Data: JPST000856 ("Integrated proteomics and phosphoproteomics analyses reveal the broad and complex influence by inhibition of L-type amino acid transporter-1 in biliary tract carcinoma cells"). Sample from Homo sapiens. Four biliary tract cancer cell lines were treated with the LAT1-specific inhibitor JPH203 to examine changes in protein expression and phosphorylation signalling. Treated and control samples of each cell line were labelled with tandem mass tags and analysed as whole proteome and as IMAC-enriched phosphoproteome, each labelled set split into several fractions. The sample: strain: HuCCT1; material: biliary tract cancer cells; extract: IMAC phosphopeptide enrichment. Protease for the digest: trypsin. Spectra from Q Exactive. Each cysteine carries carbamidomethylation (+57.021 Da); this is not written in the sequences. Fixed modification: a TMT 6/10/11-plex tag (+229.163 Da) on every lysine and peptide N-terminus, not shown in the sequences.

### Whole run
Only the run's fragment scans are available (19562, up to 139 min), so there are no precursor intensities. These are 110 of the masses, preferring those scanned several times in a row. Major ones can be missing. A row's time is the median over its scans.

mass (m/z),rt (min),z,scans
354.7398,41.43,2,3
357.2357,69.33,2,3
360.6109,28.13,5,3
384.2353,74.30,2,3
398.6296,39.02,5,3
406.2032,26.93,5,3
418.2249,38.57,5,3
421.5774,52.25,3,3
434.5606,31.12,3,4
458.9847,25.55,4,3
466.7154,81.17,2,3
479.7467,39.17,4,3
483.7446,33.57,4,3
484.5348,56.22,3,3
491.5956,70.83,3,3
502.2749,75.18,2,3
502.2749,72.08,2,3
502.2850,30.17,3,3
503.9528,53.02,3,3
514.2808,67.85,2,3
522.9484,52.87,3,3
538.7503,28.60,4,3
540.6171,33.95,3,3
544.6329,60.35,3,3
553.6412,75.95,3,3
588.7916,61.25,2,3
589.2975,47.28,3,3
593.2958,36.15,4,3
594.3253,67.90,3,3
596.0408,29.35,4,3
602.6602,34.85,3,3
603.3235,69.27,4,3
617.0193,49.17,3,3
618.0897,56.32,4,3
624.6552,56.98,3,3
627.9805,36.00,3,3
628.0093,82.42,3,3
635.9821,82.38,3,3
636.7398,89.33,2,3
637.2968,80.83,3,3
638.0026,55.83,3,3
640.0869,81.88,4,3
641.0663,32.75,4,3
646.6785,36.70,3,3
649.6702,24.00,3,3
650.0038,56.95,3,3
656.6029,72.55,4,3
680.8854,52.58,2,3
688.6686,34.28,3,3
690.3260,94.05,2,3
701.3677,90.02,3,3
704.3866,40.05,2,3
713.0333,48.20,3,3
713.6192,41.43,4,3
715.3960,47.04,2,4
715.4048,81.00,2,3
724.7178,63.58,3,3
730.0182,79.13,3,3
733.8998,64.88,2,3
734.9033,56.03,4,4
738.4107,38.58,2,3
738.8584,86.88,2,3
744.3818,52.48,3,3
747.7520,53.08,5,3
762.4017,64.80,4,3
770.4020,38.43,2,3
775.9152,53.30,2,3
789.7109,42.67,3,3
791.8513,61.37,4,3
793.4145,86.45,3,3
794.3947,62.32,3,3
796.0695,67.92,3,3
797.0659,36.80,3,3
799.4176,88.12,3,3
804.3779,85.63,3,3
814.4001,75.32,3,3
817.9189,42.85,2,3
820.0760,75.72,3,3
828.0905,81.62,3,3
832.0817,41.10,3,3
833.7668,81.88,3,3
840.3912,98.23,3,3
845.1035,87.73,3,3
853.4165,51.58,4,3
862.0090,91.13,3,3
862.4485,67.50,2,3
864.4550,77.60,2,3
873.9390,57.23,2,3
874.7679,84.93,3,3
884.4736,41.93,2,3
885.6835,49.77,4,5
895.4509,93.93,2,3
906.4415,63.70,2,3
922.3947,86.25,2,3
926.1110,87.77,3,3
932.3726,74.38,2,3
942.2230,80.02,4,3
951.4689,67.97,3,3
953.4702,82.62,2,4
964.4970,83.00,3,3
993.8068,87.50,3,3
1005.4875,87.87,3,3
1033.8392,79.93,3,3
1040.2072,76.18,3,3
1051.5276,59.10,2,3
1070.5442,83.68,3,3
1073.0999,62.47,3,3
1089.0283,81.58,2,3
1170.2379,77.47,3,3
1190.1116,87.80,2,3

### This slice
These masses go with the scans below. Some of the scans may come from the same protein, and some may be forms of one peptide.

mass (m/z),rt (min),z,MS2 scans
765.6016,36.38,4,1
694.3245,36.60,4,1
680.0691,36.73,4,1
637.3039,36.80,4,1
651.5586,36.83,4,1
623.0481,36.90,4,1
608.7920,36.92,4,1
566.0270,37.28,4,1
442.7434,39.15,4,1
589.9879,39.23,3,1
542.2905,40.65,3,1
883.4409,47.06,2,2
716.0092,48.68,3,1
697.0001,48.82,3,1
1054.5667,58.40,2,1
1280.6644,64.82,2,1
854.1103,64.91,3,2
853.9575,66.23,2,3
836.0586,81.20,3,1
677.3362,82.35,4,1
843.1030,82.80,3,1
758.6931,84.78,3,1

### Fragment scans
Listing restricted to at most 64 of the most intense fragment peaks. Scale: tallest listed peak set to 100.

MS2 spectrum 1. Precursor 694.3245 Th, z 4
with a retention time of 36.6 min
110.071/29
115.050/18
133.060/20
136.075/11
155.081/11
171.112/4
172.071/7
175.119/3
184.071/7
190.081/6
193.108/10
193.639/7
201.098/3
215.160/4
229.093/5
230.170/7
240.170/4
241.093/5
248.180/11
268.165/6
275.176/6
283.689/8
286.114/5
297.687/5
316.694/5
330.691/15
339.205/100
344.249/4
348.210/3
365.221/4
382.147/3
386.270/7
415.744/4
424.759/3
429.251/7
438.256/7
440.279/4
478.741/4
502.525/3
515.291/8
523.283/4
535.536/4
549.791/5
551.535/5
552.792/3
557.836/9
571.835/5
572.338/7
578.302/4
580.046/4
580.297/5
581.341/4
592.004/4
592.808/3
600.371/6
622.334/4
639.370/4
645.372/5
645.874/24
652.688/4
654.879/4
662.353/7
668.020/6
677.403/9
Peak annotations: immonium H = 110.071, y2-H2O = 115.050, y2 = 133.060, immonium Y = 136.075, internal PG = 155.081, internal GI = 171.112, y3-H2O = 172.071, y3 = 190.081, b1++ = 193.639, y4-H2O = 229.093, tag ion = 230.170, internal PGI = 268.165, b3++ = 297.687, b4-H3PO4++ = 339.205, b1 = 386.270, b6-H3PO4++ = 438.256, b2-NH3 = 440.279, b8-H3PO4++ = 515.291, b9-H3PO4++ = 571.835, b9-H3PO4++ iso1 = 572.338, b4-H3PO4 = 677.403
Peptide: RAHT[+79.9663]PTPGIYM[+15.9949]GRPTHSGGGGGGGGGG - speculative; RAHTPT[+79.9663]PGIYM[+15.9949]GRPTHSGGGGGGGGGG - speculative
Protein: Transformer-2 protein homolog alpha (TRA2A, Q13595), if the peptide is right

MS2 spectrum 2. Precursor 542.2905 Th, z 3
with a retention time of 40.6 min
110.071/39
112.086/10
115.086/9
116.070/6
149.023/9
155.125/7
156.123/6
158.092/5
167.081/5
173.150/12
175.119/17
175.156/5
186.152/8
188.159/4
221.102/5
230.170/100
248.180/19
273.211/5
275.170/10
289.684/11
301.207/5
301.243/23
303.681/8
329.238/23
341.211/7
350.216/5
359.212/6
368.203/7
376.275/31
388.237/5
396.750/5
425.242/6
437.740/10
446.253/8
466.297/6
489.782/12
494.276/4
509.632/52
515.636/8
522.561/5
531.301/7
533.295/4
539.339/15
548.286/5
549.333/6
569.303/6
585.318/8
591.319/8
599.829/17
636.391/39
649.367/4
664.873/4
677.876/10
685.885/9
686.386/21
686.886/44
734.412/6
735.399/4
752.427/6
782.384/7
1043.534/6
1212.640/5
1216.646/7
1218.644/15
Peak annotations: immonium H = 110.071, immonium R-NH3 = 112.086, tag ion = 230.170, b3-H3PO4++ = 275.170, a1 = 301.243, b4-H3PO4++ = 303.681, b1 = 329.238, b5-H3PO4++ = 368.203, y1 = 376.275, y4-NH3++ = 388.237, y4++ = 396.750, b6-H3PO4++ = 446.253, b2 = 466.297, y6++ = 489.782, p-H3PO4+++ = 509.632, y7-H3PO4++ = 531.301, y2 = 539.339, b3-H3PO4 = 549.333, y8-H3PO4++ = 599.829, y3 = 636.391, b5-H3PO4 = 735.399
Peptide: VHT[+79.9663]GERPYK - firm
Protein: Zinc finger protein 419 (ZNF419, Q96HQ0) (or a close relative)

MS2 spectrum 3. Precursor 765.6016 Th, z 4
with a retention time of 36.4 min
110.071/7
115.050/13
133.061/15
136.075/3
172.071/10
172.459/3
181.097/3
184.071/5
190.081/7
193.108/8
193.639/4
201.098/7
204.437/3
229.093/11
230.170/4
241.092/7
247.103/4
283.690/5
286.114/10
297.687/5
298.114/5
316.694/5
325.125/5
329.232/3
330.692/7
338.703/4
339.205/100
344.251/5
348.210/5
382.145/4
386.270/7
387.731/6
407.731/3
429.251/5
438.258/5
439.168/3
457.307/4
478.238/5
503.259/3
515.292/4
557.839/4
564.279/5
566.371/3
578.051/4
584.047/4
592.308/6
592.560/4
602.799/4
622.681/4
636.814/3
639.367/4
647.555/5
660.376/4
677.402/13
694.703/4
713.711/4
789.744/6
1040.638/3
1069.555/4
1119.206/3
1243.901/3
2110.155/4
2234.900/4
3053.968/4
Peak annotations: immonium H = 110.071, y2-H2O = 115.050, y2 = 133.061, immonium Y = 136.075, y3-H2O = 172.071, y3 = 190.081, b1++ = 193.639, y4-H2O = 229.093, tag ion = 230.170, y4 = 247.103, b3++ = 297.687, b4-H3PO4++ = 339.205, b1 = 386.270, b5-H3PO4++ = 387.731, b6-H3PO4++ = 438.258, b2 = 457.307, b6-H2O++ = 478.238, b8-H3PO4++ = 515.292, b8++ = 564.279, a3 = 566.371, b4-H3PO4 = 677.402
Peptide: RAHT[+79.9663]PTPGIYM[+15.9949]GRPTHSGGGGGGGGGGGGGGG - good
Protein: Transformer-2 protein homolog alpha (TRA2A, Q13595)

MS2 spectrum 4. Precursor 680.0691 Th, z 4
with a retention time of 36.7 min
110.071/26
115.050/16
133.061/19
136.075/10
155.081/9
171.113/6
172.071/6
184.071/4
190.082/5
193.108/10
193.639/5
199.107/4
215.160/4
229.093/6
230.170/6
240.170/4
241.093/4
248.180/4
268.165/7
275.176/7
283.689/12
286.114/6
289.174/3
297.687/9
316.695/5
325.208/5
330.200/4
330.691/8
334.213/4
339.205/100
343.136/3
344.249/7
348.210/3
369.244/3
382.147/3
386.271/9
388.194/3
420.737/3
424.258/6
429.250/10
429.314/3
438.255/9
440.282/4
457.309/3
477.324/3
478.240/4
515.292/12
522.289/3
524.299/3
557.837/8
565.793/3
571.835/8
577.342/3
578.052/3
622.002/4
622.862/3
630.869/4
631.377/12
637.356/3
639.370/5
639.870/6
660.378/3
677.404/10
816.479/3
Compared with scan 3, this peptide measures about 342.13 Da lighter. Recurring here: that scan's b1, b1++, b2, b3++, y2 and y3.
Peak annotations: immonium H = 110.071, y2-H2O = 115.050, y2 = 133.061, immonium Y = 136.075, internal PG = 155.081, internal GI = 171.113, y3-H2O = 172.071, y3 = 190.082, b1++ = 193.639, internal PT = 199.107, y4-H2O = 229.093, tag ion = 230.170, internal PGI = 268.165, b3-NH3++ = 289.174, b3++ = 297.687, b4-H3PO4++ = 339.205, b1 = 386.271, b4++ = 388.194, a2 = 429.314, b6-H3PO4++ = 438.255, b2-NH3 = 440.282, b2 = 457.309, b6-H2O++ = 478.240, b8-H3PO4++ = 515.292, b9-H3PO4++ = 571.835, b3-NH3 = 577.342, b4-H3PO4 = 677.404
Peptide: RAHT[+79.9663]PTPGIYM[+15.9949]GRPTHSGGGGGGGGG - fair
Protein: Transformer-2 protein homolog alpha (TRA2A, Q13595), if the peptide is right

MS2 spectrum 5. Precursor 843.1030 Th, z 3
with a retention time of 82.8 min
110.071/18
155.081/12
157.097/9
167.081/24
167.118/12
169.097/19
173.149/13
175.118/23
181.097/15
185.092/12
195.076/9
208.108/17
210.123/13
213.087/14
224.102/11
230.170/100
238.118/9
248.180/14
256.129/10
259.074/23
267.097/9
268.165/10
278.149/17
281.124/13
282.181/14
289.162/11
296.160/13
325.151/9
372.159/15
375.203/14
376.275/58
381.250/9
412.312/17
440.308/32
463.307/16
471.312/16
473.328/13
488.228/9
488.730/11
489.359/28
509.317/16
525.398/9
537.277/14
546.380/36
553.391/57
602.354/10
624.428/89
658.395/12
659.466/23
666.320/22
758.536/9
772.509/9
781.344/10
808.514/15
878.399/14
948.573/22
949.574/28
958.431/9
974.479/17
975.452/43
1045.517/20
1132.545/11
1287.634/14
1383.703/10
Peak annotations: tag ion = 230.170, y1 = 376.275, b2 = 471.312, y2 = 489.359, y3 = 546.380, b3 = 602.354, y4 = 659.466, y5 = 758.536, b6 = 974.479, b7 = 1045.517, b8 = 1132.545
Peptide: QLMEQDASSS[+79.9663]PSAQVIGLK - fair; QLMEQDASS[+79.9663]SPSAQVIGLK - speculative; QLMEQDASSSPS[+79.9663]AQVIGLK - speculative
Protein: Oxysterol-binding protein-related protein 3 (OSBPL3, Q9H4L5)

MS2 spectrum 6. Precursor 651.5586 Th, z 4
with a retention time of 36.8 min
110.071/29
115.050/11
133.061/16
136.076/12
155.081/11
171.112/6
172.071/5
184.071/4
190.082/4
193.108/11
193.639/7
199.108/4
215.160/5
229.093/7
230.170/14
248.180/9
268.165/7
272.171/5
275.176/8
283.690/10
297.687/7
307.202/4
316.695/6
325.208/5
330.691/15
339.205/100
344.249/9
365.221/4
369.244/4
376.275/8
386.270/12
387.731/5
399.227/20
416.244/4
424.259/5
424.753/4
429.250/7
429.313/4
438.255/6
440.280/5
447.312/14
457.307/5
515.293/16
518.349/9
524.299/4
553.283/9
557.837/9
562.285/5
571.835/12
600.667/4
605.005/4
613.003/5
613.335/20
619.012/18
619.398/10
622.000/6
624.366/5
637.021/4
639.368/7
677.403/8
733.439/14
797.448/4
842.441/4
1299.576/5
Compared with scan 3, this peptide measures about 456.17 Da lighter. Shared peaks include that scan's b1, b1++, b2, b3++, y2 and y3.
Peak annotations: immonium H = 110.071, y2-H2O = 115.050, y2 = 133.061, immonium Y = 136.076, internal PG = 155.081, internal GI = 171.112, y3-H2O = 172.071, y3 = 190.082, b1++ = 193.639, internal PT = 199.108, y4-H2O = 229.093, tag ion = 230.170, internal PGI = 268.165, b3++ = 297.687, b4-H3PO4++ = 339.205, b1 = 386.270, b5-H3PO4++ = 387.731, a2 = 429.313, b6-H3PO4++ = 438.255, b2-NH3 = 440.280, b2 = 457.307, b8-H3PO4++ = 515.293, b9-H3PO4++ = 571.835, b4-H3PO4 = 677.403, y15-CH4SO = 1299.576
Peptide: RAHT[+79.9663]PTPGIYM[+15.9949]GRPTHSGGGGGGG - tentative
Protein: Transformer-2 protein homolog alpha (TRA2A, Q13595), if the peptide is right

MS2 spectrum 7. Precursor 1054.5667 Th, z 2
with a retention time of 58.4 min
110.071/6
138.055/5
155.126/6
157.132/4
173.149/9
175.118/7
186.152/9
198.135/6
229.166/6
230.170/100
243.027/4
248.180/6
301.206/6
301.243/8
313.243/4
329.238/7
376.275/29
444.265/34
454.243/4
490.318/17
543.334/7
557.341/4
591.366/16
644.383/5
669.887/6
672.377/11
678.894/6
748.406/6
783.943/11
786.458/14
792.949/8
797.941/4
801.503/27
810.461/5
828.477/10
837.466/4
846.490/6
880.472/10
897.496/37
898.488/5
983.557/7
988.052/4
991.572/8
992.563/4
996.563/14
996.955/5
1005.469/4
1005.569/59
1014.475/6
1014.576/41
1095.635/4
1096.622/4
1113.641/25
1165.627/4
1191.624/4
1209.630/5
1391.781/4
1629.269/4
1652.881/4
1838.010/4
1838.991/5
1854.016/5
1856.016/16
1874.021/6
Peak annotations: tag ion = 230.170, a1 = 301.243, b1 = 329.238, y1 = 376.275, b2 = 444.265, y2 = 490.318, b3 = 543.334, y3 = 591.366, a4 = 644.383, y11-H3PO4++ = 669.887, b4 = 672.377, y13-H3PO4++ = 783.943, y5 = 801.503, b5-H2O = 810.461, b5 = 828.477, b6-H3PO4 = 897.496, p-H3PO4++ = 1005.569, y9-H2O = 1095.635, y9-NH3 = 1096.622, y9 = 1113.641, b10-H3PO4 = 1209.630
Peptide: VDVERS[+79.9663]PGGTPLTNK - good
Protein: Proline-rich protein 11 (PRR11, Q96HE9)

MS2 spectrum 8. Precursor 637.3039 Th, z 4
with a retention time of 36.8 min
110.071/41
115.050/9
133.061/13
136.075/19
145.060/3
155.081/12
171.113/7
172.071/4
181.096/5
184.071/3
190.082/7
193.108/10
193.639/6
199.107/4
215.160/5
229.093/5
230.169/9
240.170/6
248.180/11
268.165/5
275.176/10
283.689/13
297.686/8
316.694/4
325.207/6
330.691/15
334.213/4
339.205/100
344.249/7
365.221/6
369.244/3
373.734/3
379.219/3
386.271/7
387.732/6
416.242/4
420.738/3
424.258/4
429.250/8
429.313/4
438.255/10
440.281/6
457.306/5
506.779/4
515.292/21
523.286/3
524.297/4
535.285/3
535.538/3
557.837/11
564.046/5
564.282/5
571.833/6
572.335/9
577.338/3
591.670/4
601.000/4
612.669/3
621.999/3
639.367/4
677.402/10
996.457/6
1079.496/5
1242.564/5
Compared with scan 3, the neutral mass is about 513.19 Da lighter. Recurring here: scan 3's b1, b1++, b2, b3++, b8++, y2 and y3.
Peak annotations: immonium H = 110.071, y2-H2O = 115.050, y2 = 133.061, immonium Y = 136.075, internal SG = 145.060, internal PG = 155.081, internal GI = 171.113, y3-H2O = 172.071, internal PT-H2O = 181.096, y3 = 190.082, b1++ = 193.639, internal PT = 199.107, y4-H2O = 229.093, tag ion = 230.169, internal PGI = 268.165, b3++ = 297.686, b4-H3PO4++ = 339.205, b1 = 386.271, b5-H3PO4++ = 387.732, a2 = 429.313, b6-H3PO4++ = 438.255, b2-NH3 = 440.281, b2 = 457.306, b8-H3PO4++ = 515.292, b8++ = 564.282, b9-H3PO4++ = 571.833, b3-NH3 = 577.338, b4-H3PO4 = 677.402, y12 = 996.457, y13-CH4SO = 1079.496, y14-CH4SO = 1242.564
Peptide: RAHT[+79.9663]PTPGIYM[+15.9949]GRPTHSGGGGGG - fair
Protein: Transformer-2 protein homolog alpha (TRA2A, Q13595), if the peptide is right

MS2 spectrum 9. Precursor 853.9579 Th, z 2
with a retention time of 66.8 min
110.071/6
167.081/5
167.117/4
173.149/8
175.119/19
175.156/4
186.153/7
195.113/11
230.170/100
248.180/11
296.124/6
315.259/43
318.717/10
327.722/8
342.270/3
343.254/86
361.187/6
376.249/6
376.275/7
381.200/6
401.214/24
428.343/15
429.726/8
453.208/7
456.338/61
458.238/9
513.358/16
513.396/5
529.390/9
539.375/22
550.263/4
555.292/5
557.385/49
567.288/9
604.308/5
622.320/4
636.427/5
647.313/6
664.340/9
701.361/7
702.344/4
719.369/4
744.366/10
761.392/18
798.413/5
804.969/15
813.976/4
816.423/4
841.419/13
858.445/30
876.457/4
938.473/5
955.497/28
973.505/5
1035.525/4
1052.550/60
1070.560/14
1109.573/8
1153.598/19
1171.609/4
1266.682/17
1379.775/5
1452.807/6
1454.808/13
Peak annotations: internal PP-CO = 167.117, y1 = 175.119, internal PP = 195.113, tag ion = 230.170, a1 = 315.259, b1 = 343.254, y7-H3PO4++ = 381.200, y3 = 401.214, a2 = 428.343, y8-H3PO4++ = 429.726, b2 = 456.338, a3 = 529.390, b3-H2O = 539.375, b3 = 557.385, y5-H3PO4 = 567.288, b4-H2O = 636.427, y6-H3PO4 = 664.340, y7-H3PO4 = 761.392, p-H3PO4++ = 804.969, y8-H3PO4 = 858.445, y9-H3PO4 = 955.497, y10-H3PO4 = 1052.550, y11-H3PO4 = 1153.598, y12-H3PO4 = 1266.682
Peptide: LITPPPPPPS[+79.9663]PER - firm
Protein: Proline-rich protein 11 (PRR11, Q96HE9)

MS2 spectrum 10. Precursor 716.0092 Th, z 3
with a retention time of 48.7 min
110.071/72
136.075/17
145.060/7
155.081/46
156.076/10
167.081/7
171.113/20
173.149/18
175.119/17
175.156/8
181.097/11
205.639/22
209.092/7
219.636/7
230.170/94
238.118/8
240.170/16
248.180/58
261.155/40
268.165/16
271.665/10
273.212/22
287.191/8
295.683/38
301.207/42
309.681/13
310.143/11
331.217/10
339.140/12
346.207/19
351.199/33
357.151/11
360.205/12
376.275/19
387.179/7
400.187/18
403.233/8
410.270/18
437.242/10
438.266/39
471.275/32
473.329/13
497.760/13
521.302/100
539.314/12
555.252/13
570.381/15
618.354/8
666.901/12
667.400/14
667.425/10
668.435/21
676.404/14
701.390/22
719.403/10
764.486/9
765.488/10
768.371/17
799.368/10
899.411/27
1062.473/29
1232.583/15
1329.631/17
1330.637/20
Peak annotations: immonium H = 110.071, immonium Y = 136.075, internal SG = 145.060, internal PG = 155.081, internal GI = 171.113, b2++ = 219.636, tag ion = 230.170, b3-H3PO4++ = 261.155, internal PGI = 268.165, a1 = 273.212, b1 = 301.207, b4-H3PO4++ = 309.681, b3++ = 310.143, y4-H2O = 339.140, y4 = 357.151, b5-H3PO4++ = 360.205, b5-H2O++ = 400.187, a2 = 410.270, b7-H3PO4++ = 437.242, b2 = 438.266, b3-H3PO4 = 521.302, y6 = 555.252, b4-H3PO4 = 618.354, b5-H3PO4 = 719.403, y8 = 768.371, b5-H2O = 799.368, y9 = 899.411, y10 = 1062.473, y12 = 1232.583, y13 = 1329.631, y13 iso1 = 1330.637
Peptide: AHT[+79.9663]PTPGIYMGRPTHSGG - good; AHTPT[+79.9663]PGIYMGRPTHSGG - speculative
Protein: Transformer-2 protein homolog alpha (TRA2A, Q13595)

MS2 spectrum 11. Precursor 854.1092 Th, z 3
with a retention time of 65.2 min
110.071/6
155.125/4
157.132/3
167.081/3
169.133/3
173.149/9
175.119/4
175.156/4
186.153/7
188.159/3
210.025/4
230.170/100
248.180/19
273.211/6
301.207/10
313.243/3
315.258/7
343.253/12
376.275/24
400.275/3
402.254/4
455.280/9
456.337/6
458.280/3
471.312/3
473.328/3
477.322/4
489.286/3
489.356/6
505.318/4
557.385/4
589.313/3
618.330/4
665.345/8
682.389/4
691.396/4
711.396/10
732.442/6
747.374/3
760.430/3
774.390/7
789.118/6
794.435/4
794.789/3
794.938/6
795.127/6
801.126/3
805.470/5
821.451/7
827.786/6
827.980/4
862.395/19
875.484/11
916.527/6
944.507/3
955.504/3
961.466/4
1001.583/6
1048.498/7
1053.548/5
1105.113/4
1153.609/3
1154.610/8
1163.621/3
Peak annotations: tag ion = 230.170, a1 = 273.211, b1 = 301.207, y1 = 376.275, b2 = 402.254, b3 = 489.286, y2 = 505.318, b4 = 618.330, y3 = 665.345, b5 = 747.374, b11-H3PO4++ = 794.435, b11-H3PO4++ iso1 = 794.938, p-H3PO4+++ = 821.451, b6 = 862.395, y5 = 875.484, y6-H3PO4 = 944.507, b7 = 961.466, b8 = 1048.498
Peptide: ATSEEDVSIKS[+79.9663]PICEK - firm
Protein: Telomere-associated protein RIF1 (RIF1, Q5UIP0)

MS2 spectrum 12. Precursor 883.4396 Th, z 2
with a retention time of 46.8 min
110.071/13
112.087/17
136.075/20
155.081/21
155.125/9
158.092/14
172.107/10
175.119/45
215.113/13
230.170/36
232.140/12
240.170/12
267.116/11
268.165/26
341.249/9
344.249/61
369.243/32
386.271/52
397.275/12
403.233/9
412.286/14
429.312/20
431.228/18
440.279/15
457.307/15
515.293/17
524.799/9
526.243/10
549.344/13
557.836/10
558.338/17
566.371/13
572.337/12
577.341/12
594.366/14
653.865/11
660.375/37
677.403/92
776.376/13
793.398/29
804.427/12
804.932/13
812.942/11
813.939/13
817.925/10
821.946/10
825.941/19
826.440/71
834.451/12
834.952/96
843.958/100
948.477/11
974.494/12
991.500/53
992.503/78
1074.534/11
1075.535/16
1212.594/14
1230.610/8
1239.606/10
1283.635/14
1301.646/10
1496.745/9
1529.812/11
Peak annotations: immonium H = 110.071, immonium R-NH3 = 112.087, immonium Y = 136.075, y1-NH3 = 158.092, y1 = 175.119, y2-NH3 = 215.113, tag ion = 230.170, y2 = 232.140, internal PGI = 268.165, b1 = 386.271, a2 = 429.312, internal PGIY = 431.228, b2-NH3 = 440.279, b2 = 457.307, b8-H3PO4++ = 515.293, y4 = 526.243, a3 = 566.371, b3-NH3 = 577.341, b3 = 594.366, b4-H3PO4 = 677.403, y7-NH3 = 776.376, y7 = 793.398, p-H3PO4++ = 834.451, y9 = 991.500, y10-H3PO4 = 1074.534
Peptide: RAHT[+79.9663]PTPGIYMGR - firm
Protein: Transformer-2 protein homolog alpha (TRA2A, Q13595)

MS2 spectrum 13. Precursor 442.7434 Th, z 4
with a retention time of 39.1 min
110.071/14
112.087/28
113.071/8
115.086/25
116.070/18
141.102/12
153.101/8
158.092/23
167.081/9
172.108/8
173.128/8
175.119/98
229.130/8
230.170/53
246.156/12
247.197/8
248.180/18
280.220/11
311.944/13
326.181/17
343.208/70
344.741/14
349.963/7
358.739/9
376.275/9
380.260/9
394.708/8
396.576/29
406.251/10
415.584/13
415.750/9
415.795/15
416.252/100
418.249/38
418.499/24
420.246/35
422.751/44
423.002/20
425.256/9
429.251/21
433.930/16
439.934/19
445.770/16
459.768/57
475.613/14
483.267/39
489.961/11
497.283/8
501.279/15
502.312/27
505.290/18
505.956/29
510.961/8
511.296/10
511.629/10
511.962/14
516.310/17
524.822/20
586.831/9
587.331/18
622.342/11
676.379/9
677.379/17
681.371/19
Peak annotations: immonium R-NH3 = 112.087, y1-NH3 = 158.092, y3++ = 172.108, y1 = 175.119, y2-NH3 = 229.130, tag ion = 230.170, y2 = 246.156, y3-NH3 = 326.181, y3 = 343.208, b2++ = 358.739, b6+++ = 396.576, b7+++ = 415.584, b3++ = 416.252, p-H3PO4++++ = 418.249, p-H3PO4++++ iso1 = 418.499, y8-H3PO4++ = 420.246, b4++ = 459.768, y5-H3PO4 = 483.267, b5++ = 516.310
Peptide: KEDSLRGT[+79.9663]PAR - good; KEDS[+79.9663]LRGTPAR - speculative
Protein: Germinal-center associated nuclear protein (MCM3AP, O60318)

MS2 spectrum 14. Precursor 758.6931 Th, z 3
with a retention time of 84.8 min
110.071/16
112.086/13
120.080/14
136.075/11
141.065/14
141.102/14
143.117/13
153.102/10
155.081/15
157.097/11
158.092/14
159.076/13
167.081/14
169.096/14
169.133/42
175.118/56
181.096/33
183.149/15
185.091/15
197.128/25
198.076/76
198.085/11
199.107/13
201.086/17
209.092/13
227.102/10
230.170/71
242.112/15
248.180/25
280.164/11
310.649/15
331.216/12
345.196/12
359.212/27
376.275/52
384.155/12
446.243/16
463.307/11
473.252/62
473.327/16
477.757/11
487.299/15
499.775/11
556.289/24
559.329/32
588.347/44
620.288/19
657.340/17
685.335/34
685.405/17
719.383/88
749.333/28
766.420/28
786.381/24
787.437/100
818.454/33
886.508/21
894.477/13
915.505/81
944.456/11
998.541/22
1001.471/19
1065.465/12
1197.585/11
Peak annotations: immonium R-NH3 = 112.086, y1-NH3 = 158.092, y1 = 175.118, tag ion = 230.170, a1 = 331.216, b1 = 359.212, b2 = 473.252, y4 = 487.299, y9-H3PO4++ = 499.775, b3-CH4SO = 556.289, y5 = 588.347, b3 = 620.288, b4-CH4SO = 685.335, y6 = 719.383, b4 = 749.333, b5-CH4SO = 786.381, y7 = 818.454, y8 = 915.505, y9-H3PO4 = 998.541, b8-CH4SO = 1001.471, b8 = 1065.465
Peptide: ENM[+15.9949]ETGTGLT[+79.9663]PVMTQALR - firm
Protein: Proline-rich protein 11 (PRR11, Q96HE9)

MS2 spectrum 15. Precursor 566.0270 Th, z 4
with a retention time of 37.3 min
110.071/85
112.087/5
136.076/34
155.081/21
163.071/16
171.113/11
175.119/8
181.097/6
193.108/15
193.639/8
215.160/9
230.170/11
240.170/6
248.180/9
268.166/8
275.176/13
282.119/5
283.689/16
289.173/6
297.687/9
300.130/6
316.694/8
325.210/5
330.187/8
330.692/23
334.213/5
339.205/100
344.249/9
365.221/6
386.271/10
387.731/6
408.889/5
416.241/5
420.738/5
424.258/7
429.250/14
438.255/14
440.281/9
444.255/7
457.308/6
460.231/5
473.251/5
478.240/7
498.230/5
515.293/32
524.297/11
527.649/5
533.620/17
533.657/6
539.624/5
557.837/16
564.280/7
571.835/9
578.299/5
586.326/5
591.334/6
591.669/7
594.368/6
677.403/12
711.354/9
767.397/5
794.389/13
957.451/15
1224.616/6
Compared with scan 3, this peptide measures about 798.30 Da lighter. Shared peaks include that scan's b1, b1++, b2, b3++ and b8++.
Peak annotations: immonium H = 110.071, immonium R-NH3 = 112.087, immonium Y = 136.076, internal PG = 155.081, y2 = 163.071, internal GI = 171.113, b1++ = 193.639, tag ion = 230.170, internal PGI = 268.166, y3-H2O = 282.119, b3-NH3++ = 289.173, b3++ = 297.687, y3 = 300.130, b4-H3PO4++ = 339.205, b1 = 386.271, b5-H3PO4++ = 387.731, b6-H3PO4++ = 438.255, b2-NH3 = 440.281, b2 = 457.308, b6-H2O++ = 478.240, y5 = 498.230, b8-H3PO4++ = 515.293, b8++ = 564.280, b9-H3PO4++ = 571.835, b3 = 594.368, b4-H3PO4 = 677.403, y7 = 711.354, y8-CH4SO = 794.389, y9-CH4SO = 957.451, y12-CH4SO = 1224.616
Peptide: RAHT[+79.9663]PTPGIYM[+15.9949]GRPTHSG - fair
Protein: Transformer-2 protein homolog alpha (TRA2A, Q13595), if the peptide is right

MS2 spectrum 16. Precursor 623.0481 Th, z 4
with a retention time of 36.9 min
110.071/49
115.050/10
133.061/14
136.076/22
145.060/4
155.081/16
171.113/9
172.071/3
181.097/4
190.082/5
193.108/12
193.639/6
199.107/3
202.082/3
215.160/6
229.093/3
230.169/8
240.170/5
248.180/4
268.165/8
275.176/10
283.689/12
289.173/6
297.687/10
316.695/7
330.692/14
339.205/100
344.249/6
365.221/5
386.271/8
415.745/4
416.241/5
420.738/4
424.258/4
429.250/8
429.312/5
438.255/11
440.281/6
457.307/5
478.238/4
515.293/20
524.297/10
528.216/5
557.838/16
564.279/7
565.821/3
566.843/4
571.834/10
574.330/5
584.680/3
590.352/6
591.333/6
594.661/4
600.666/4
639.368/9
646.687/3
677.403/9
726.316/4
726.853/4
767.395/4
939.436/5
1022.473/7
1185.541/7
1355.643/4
Against scan 3, this peptide measures about 570.21 Da lighter. The peaks in common include scan 3's b1, b1++, b2, b3++, b8++, y2 and y3.
Peak annotations: immonium H = 110.071, y2-H2O = 115.050, y2 = 133.061, immonium Y = 136.076, internal SG = 145.060, internal PG = 155.081, internal GI = 171.113, y3-H2O = 172.071, internal PT-H2O = 181.097, y3 = 190.082, b1++ = 193.639, internal PT = 199.107, internal SGG = 202.082, y4-H2O = 229.093, tag ion = 230.169, internal PGI = 268.165, b3-NH3++ = 289.173, b3++ = 297.687, b4-H3PO4++ = 339.205, b1 = 386.271, a2 = 429.312, b6-H3PO4++ = 438.255, b2-NH3 = 440.281, b2 = 457.307, b6-H2O++ = 478.238, b8-H3PO4++ = 515.293, y7 = 528.216, b8++ = 564.279, b9-H3PO4++ = 571.834, b4-H3PO4 = 677.403, y9 = 726.316, y11 = 939.436, y12-CH4SO = 1022.473, y13-CH4SO = 1185.541, y15-CH4SO = 1355.643
Peptide: RAHT[+79.9663]PTPGIYM[+15.9949]GRPTHSGGGGG - good
Protein: Transformer-2 protein homolog alpha (TRA2A, Q13595)

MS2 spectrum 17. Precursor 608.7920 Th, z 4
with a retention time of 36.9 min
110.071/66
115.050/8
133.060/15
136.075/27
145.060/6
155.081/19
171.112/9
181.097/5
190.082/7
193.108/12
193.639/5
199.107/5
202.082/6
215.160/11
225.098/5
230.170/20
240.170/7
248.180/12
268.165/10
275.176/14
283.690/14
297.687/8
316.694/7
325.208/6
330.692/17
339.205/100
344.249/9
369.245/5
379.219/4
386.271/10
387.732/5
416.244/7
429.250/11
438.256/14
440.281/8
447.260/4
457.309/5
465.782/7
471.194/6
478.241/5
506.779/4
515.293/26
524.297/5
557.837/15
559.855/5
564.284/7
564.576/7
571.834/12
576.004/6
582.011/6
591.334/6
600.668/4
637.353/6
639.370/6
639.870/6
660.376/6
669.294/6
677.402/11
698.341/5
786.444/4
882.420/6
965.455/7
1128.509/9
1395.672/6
Relative to scan 16, the neutral mass is about 57.02 Da lighter. Recurring here: scan 16's b1, b1++, b2, b3++, b8++, y2 and y3. Shifted by that mass: scan 16's y7 to 471.194 (y6 here), y9 to 669.294 (y8 here), y11 to 882.420 (y10 here).
Peak annotations: immonium H = 110.071, y2-H2O = 115.050, y2 = 133.060, immonium Y = 136.075, internal SG = 145.060, internal PG = 155.081, internal GI = 171.112, internal PT-H2O = 181.097, y3 = 190.082, b1++ = 193.639, internal PT = 199.107, internal SGG = 202.082, internal HS = 225.098, tag ion = 230.170, internal PGI = 268.165, b3++ = 297.687, b4-H3PO4++ = 339.205, b1 = 386.271, b5-H3PO4++ = 387.732, b6-H3PO4++ = 438.256, b2-NH3 = 440.281, b2 = 457.309, y6 = 471.194, b6-H2O++ = 478.241, b8-H3PO4++ = 515.293, b8++ = 564.284, b9-H3PO4++ = 571.834, y8 = 669.294, b4-H3PO4 = 677.402, y10 = 882.420, y11-CH4SO = 965.455, y12-CH4SO = 1128.509, y15-CH4SO = 1395.672
Peptide: RAHT[+79.9663]PTPGIYM[+15.9949]GRPTHSGGGG - firm
Protein: Transformer-2 protein homolog alpha (TRA2A, Q13595)

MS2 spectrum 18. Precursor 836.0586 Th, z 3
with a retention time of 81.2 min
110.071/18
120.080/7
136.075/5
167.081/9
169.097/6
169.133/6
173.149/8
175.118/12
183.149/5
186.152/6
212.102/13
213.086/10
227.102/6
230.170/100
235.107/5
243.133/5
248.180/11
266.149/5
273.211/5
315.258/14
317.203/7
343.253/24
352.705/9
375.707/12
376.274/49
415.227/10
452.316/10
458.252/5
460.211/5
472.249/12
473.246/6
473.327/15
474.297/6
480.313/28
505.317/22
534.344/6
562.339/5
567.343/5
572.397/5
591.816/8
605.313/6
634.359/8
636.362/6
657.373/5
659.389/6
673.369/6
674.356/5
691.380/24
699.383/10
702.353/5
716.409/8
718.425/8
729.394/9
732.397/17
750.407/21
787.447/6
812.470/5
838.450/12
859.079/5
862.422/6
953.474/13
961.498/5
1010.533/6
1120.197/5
Peak annotations: immonium H = 110.071, immonium F = 120.080, internal NP = 212.102, tag ion = 230.170, a1 = 315.258, b1 = 343.253, b5-H3PO4++ = 375.707, y1 = 376.274, a2 = 452.316, b2 = 480.313, y2 = 505.317, b3 = 567.343, y3 = 634.359, b4-H3PO4 = 636.362, y4-H2O = 673.369, y4-NH3 = 674.356, y4 = 691.380, b5-H3PO4 = 750.407, y5 = 838.450, y6 = 953.474, b7-H3PO4 = 961.498
Peptide: LHSS[+79.9663]NPNLS[+79.9663]TLDFGEEK - fair; LHSS[+79.9663]NPNLST[+79.9663]LDFGEEK - speculative
Protein: Oxysterol-binding protein-related protein 3 (OSBPL3, Q9H4L5)

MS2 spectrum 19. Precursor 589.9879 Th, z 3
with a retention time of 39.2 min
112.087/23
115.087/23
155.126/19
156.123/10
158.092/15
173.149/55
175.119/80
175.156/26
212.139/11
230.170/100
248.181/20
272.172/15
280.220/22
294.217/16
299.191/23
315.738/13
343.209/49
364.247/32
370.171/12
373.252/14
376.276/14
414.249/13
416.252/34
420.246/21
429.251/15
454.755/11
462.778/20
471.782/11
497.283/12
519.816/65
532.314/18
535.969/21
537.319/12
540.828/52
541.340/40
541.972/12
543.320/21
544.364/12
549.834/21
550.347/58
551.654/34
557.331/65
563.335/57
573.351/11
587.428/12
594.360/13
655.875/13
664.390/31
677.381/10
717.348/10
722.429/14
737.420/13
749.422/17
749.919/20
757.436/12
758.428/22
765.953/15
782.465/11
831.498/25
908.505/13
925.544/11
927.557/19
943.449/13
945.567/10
The same neutral mass as scan 13, in a different charge state and at about the same time. Shared peaks include that scan's b3++, y1 and y3.
Peak annotations: immonium R-NH3 = 112.087, y1-NH3 = 158.092, y1 = 175.119, tag ion = 230.170, b1++ = 294.217, y3 = 343.209, internal SLRG = 414.249, b3++ = 416.252, y8-H3PO4++ = 420.246, p-H3PO4+++ = 557.331, b1 = 587.428, b6++ = 594.360, b8-H3PO4++ = 664.390, b3 = 831.498
Peptide: KEDSLRGT[+79.9663]PAR - good
Protein: Germinal-center associated nuclear protein (MCM3AP, O60318)

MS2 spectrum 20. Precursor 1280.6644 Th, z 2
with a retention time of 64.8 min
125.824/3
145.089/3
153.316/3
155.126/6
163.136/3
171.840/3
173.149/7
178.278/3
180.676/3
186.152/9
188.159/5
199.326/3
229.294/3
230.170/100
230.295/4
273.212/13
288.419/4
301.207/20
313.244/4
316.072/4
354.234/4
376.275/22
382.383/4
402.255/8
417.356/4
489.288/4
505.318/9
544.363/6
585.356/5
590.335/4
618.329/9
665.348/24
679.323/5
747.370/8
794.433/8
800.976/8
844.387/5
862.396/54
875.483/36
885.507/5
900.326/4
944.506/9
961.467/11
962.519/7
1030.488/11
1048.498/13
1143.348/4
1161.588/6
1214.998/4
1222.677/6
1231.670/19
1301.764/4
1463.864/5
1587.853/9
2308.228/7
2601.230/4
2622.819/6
Same neutral mass as scan 11, at another charge and at about the same time. Shared peaks include that scan's b5, b6, b7, b8, y1, y2, y3 and y5.
Peak annotations: tag ion = 230.170, a1 = 273.212, b1 = 301.207, y1 = 376.275, b2 = 402.255, b3 = 489.288, y2 = 505.318, a4 = 590.335, b4 = 618.329, y3 = 665.348, b5 = 747.370, b11-H3PO4++ = 794.433, y10-H3PO4++ = 800.976, b6-H2O = 844.387, b6 = 862.396, y5 = 875.483, y6-H3PO4 = 944.506, b7 = 961.467, b8-H2O = 1030.488, b8 = 1048.498, b9 = 1161.588, p-H3PO4++ = 1231.670, y7-H3PO4 = 1301.764, b11-H3PO4 = 1587.853
Peptide: ATSEEDVSIKS[+79.9663]PICEK - firm
Protein: Telomere-associated protein RIF1 (RIF1, Q5UIP0)

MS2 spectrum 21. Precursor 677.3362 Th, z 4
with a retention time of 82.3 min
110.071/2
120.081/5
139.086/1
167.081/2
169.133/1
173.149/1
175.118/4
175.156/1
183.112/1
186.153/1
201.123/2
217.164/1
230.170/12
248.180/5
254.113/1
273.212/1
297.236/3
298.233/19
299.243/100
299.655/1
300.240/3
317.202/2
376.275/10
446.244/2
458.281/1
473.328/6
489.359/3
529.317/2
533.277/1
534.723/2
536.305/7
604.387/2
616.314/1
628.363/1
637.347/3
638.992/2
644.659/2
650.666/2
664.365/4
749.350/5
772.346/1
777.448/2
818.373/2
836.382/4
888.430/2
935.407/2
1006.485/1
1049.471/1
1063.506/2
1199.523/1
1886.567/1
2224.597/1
Peak annotations: tag ion = 230.170, b1 = 317.202, y1 = 376.275, b2 = 446.244, b3 = 533.277, y2 = 536.305, b4-H2O = 616.314, y3 = 664.365, b5 = 749.350, y4 = 777.448, b6-H2O = 818.373, b6 = 836.382, b8 = 1006.485, b9 = 1063.506
Peptide: SESTDSLGGLS[+79.9663]PSEVTAIQCK at M+2 - fair; SESTDSLGGLSPS[+79.9663]EVTAIQCK at M+2 - speculative; SESTDSLGGLSPSEVT[+79.9663]AIQCK at M+2 - speculative
Protein: Germinal-center associated nuclear protein (MCM3AP, O60318)

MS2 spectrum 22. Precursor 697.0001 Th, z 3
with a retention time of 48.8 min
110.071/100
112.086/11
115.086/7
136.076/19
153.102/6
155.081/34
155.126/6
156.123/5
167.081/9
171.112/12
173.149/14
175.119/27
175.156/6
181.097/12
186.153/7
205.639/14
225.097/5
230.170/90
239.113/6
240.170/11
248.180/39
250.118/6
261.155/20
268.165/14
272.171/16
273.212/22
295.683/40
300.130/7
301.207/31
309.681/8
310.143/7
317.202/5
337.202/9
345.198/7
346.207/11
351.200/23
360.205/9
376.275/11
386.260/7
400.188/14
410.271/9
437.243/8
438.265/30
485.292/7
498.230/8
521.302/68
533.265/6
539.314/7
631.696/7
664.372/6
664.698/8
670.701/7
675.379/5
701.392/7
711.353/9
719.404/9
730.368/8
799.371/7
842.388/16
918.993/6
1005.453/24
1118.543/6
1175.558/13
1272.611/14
Against scan 10, the neutral mass is about 57.03 Da lighter. The peaks in common include scan 10's b1, b2 and b3++. Moved by the same mass: scan 10's y4 to 300.130 (y3 here), y6 to 498.230 (y5 here), y8 to 711.353 (y7 here), y9 to 842.388 (y8 here), y10 to 1005.453 (y9 here).
Peak annotations: immonium H = 110.071, immonium R-NH3 = 112.086, immonium Y = 136.076, internal PG = 155.081, internal GI = 171.112, internal HS = 225.097, tag ion = 230.170, internal TH = 239.113, b3-H3PO4++ = 261.155, internal PGI = 268.165, a1 = 273.212, y3 = 300.130, b1 = 301.207, b4-H3PO4++ = 309.681, b3++ = 310.143, b5-H3PO4++ = 360.205, b5-H2O++ = 400.188, a2 = 410.271, b7-H3PO4++ = 437.243, b2 = 438.265, y5 = 498.230, b3-H3PO4 = 521.302, y7 = 711.353, b5-H3PO4 = 719.404, b5-H2O = 799.371, y8 = 842.388, y9 = 1005.453, y10 = 1118.543, y11 = 1175.558, y12 = 1272.611
Peptide: AHT[+79.9663]PTPGIYMGRPTHSG - good
Protein: Transformer-2 protein homolog alpha (TRA2A, Q13595)

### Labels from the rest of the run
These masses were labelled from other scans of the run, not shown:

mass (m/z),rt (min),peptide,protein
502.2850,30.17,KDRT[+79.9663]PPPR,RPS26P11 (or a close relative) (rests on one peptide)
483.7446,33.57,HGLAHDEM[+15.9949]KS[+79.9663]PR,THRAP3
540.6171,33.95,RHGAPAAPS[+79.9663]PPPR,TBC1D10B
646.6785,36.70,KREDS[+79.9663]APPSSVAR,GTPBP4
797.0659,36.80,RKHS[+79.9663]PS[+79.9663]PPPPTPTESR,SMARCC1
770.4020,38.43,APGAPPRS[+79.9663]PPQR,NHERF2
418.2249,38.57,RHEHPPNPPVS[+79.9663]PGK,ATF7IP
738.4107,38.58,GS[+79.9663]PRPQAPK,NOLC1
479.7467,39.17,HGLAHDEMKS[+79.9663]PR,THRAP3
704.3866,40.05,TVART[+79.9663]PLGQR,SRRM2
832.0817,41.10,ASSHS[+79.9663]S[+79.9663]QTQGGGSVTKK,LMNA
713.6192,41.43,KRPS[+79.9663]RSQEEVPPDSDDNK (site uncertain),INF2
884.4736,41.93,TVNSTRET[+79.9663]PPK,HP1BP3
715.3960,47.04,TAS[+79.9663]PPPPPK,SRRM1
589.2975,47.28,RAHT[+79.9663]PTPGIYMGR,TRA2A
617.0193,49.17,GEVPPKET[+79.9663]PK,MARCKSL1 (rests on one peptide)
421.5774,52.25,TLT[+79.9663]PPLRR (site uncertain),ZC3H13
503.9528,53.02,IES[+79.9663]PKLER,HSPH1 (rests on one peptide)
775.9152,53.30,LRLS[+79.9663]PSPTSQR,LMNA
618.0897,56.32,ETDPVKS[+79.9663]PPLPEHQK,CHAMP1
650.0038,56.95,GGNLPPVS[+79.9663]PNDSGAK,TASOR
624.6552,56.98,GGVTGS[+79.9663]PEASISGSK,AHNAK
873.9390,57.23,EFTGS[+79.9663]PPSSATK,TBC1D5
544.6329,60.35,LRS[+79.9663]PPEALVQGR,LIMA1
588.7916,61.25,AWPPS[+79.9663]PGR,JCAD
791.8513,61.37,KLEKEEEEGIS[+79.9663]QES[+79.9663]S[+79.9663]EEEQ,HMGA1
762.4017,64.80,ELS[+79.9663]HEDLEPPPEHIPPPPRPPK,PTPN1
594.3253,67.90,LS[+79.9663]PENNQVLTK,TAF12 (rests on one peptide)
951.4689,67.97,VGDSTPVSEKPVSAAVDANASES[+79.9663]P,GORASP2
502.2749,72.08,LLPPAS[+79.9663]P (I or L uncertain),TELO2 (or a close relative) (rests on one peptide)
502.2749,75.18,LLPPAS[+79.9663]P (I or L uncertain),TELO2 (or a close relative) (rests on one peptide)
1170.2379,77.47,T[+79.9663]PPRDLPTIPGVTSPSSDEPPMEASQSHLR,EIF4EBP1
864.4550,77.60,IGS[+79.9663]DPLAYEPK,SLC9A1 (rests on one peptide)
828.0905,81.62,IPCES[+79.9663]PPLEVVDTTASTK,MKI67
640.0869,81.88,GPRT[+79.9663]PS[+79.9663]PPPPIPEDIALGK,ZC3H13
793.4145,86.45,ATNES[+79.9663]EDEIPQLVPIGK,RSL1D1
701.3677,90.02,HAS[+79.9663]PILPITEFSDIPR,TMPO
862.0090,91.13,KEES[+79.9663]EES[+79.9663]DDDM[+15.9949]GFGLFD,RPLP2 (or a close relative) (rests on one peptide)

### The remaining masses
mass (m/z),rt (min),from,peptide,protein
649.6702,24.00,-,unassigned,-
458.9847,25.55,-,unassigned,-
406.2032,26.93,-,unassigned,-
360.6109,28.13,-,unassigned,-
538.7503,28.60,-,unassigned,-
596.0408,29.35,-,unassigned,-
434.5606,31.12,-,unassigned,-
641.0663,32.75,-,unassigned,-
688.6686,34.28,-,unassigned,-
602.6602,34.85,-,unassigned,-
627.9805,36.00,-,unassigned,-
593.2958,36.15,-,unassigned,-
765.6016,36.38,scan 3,RAHT[+79.9663]PTPGIYM[+15.9949]GRPTHSGGGGGGGGGGGGGGG,TRA2A
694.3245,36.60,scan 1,RAHT[+79.9663]PTPGIYM[+15.9949]GRPTHSGGGGGGGGGG (only a guess),"TRA2A, if the peptide is right"
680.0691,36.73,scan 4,RAHT[+79.9663]PTPGIYM[+15.9949]GRPTHSGGGGGGGGG (uncertain),"TRA2A, if the peptide is right"
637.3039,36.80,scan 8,RAHT[+79.9663]PTPGIYM[+15.9949]GRPTHSGGGGGG (uncertain),"TRA2A, if the peptide is right"
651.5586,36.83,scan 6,RAHT[+79.9663]PTPGIYM[+15.9949]GRPTHSGGGGGGG (uncertain),"TRA2A, if the peptide is right"
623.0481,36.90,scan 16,RAHT[+79.9663]PTPGIYM[+15.9949]GRPTHSGGGGG,TRA2A
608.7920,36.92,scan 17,RAHT[+79.9663]PTPGIYM[+15.9949]GRPTHSGGGG,TRA2A
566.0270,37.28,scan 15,RAHT[+79.9663]PTPGIYM[+15.9949]GRPTHSG (uncertain),"TRA2A, if the peptide is right"
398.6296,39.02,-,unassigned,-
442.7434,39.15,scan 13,KEDSLRGT[+79.9663]PAR (site uncertain),MCM3AP
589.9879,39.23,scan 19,KEDSLRGT[+79.9663]PAR,MCM3AP
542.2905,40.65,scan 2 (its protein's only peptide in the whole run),VHT[+79.9663]GERPYK,ZNF419 (or a close relative) (rests on one peptide)
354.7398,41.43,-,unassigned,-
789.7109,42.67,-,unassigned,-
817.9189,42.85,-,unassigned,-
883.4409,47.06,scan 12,RAHT[+79.9663]PTPGIYMGR,TRA2A
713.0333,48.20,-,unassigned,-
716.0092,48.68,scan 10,AHT[+79.9663]PTPGIYMGRPTHSGG (site uncertain),TRA2A
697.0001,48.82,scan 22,AHT[+79.9663]PTPGIYMGRPTHSG,TRA2A
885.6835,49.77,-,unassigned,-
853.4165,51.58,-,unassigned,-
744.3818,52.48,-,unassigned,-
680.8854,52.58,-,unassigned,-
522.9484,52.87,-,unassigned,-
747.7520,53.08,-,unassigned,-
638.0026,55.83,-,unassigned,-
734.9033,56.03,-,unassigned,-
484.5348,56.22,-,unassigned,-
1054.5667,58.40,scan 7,VDVERS[+79.9663]PGGTPLTNK,PRR11
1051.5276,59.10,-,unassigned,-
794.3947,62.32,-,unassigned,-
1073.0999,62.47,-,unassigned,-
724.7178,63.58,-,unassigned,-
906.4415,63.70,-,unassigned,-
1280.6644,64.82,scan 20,ATSEEDVSIKS[+79.9663]PICEK,RIF1
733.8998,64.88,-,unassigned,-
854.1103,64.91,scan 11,ATSEEDVSIKS[+79.9663]PICEK,RIF1
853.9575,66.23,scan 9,LITPPPPPPS[+79.9663]PER,PRR11
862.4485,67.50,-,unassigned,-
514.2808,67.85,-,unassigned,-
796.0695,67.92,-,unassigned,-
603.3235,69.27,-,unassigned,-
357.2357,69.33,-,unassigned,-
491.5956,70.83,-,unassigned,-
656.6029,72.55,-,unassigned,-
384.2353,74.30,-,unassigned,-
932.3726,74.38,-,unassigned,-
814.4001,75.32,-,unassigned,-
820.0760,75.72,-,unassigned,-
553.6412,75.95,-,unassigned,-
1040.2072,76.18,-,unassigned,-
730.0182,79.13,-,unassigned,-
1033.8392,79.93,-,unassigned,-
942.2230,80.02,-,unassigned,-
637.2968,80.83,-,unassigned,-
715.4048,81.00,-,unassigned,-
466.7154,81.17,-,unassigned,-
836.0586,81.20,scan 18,LHSS[+79.9663]NPNLS[+79.9663]TLDFGEEK (site uncertain),OSBPL3
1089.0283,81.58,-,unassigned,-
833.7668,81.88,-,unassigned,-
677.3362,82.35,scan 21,SESTDSLGGLS[+79.9663]PSEVTAIQCK at M+2 (site uncertain),MCM3AP
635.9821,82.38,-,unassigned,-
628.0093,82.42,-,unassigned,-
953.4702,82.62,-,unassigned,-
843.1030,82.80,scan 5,QLMEQDASSS[+79.9663]PSAQVIGLK (site uncertain),OSBPL3
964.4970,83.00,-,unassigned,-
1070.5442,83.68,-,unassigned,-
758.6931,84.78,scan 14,ENM[+15.9949]ETGTGLT[+79.9663]PVMTQALR,PRR11
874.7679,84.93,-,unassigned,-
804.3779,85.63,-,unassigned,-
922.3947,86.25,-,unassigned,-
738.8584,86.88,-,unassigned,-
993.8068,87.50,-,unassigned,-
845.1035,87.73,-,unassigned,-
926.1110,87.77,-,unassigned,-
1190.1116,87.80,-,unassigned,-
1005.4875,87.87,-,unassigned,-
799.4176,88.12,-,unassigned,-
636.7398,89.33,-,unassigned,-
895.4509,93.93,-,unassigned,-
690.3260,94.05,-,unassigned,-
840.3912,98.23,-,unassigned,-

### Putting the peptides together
- Scans 3, 10, 12, 16, 17 and 22: 6 peptides of Transformer-2 protein homolog alpha (TRA2A, Q13595). These scans cover residues 199-230 of its 282 residues. Scans 1, 4, 6, 8 and 15 may belong here too.
- Scans 5 and 18: 2 peptides of Oxysterol-binding protein-related protein 3 (OSBPL3, Q9H4L5). These scans cover residues 301-317 and 363-381 of its 887 residues.
- Scans 7, 9 and 14: 3 peptides of Proline-rich protein 11 (PRR11, Q96HE9). These scans cover residues 31-43 and 302-334 of its 360 residues.
- Scans 13, 19 and 21: 2 peptides of Germinal-center associated nuclear protein (MCM3AP, O60318). These scans cover residues 405-415 and 420-440 of its 1980 residues.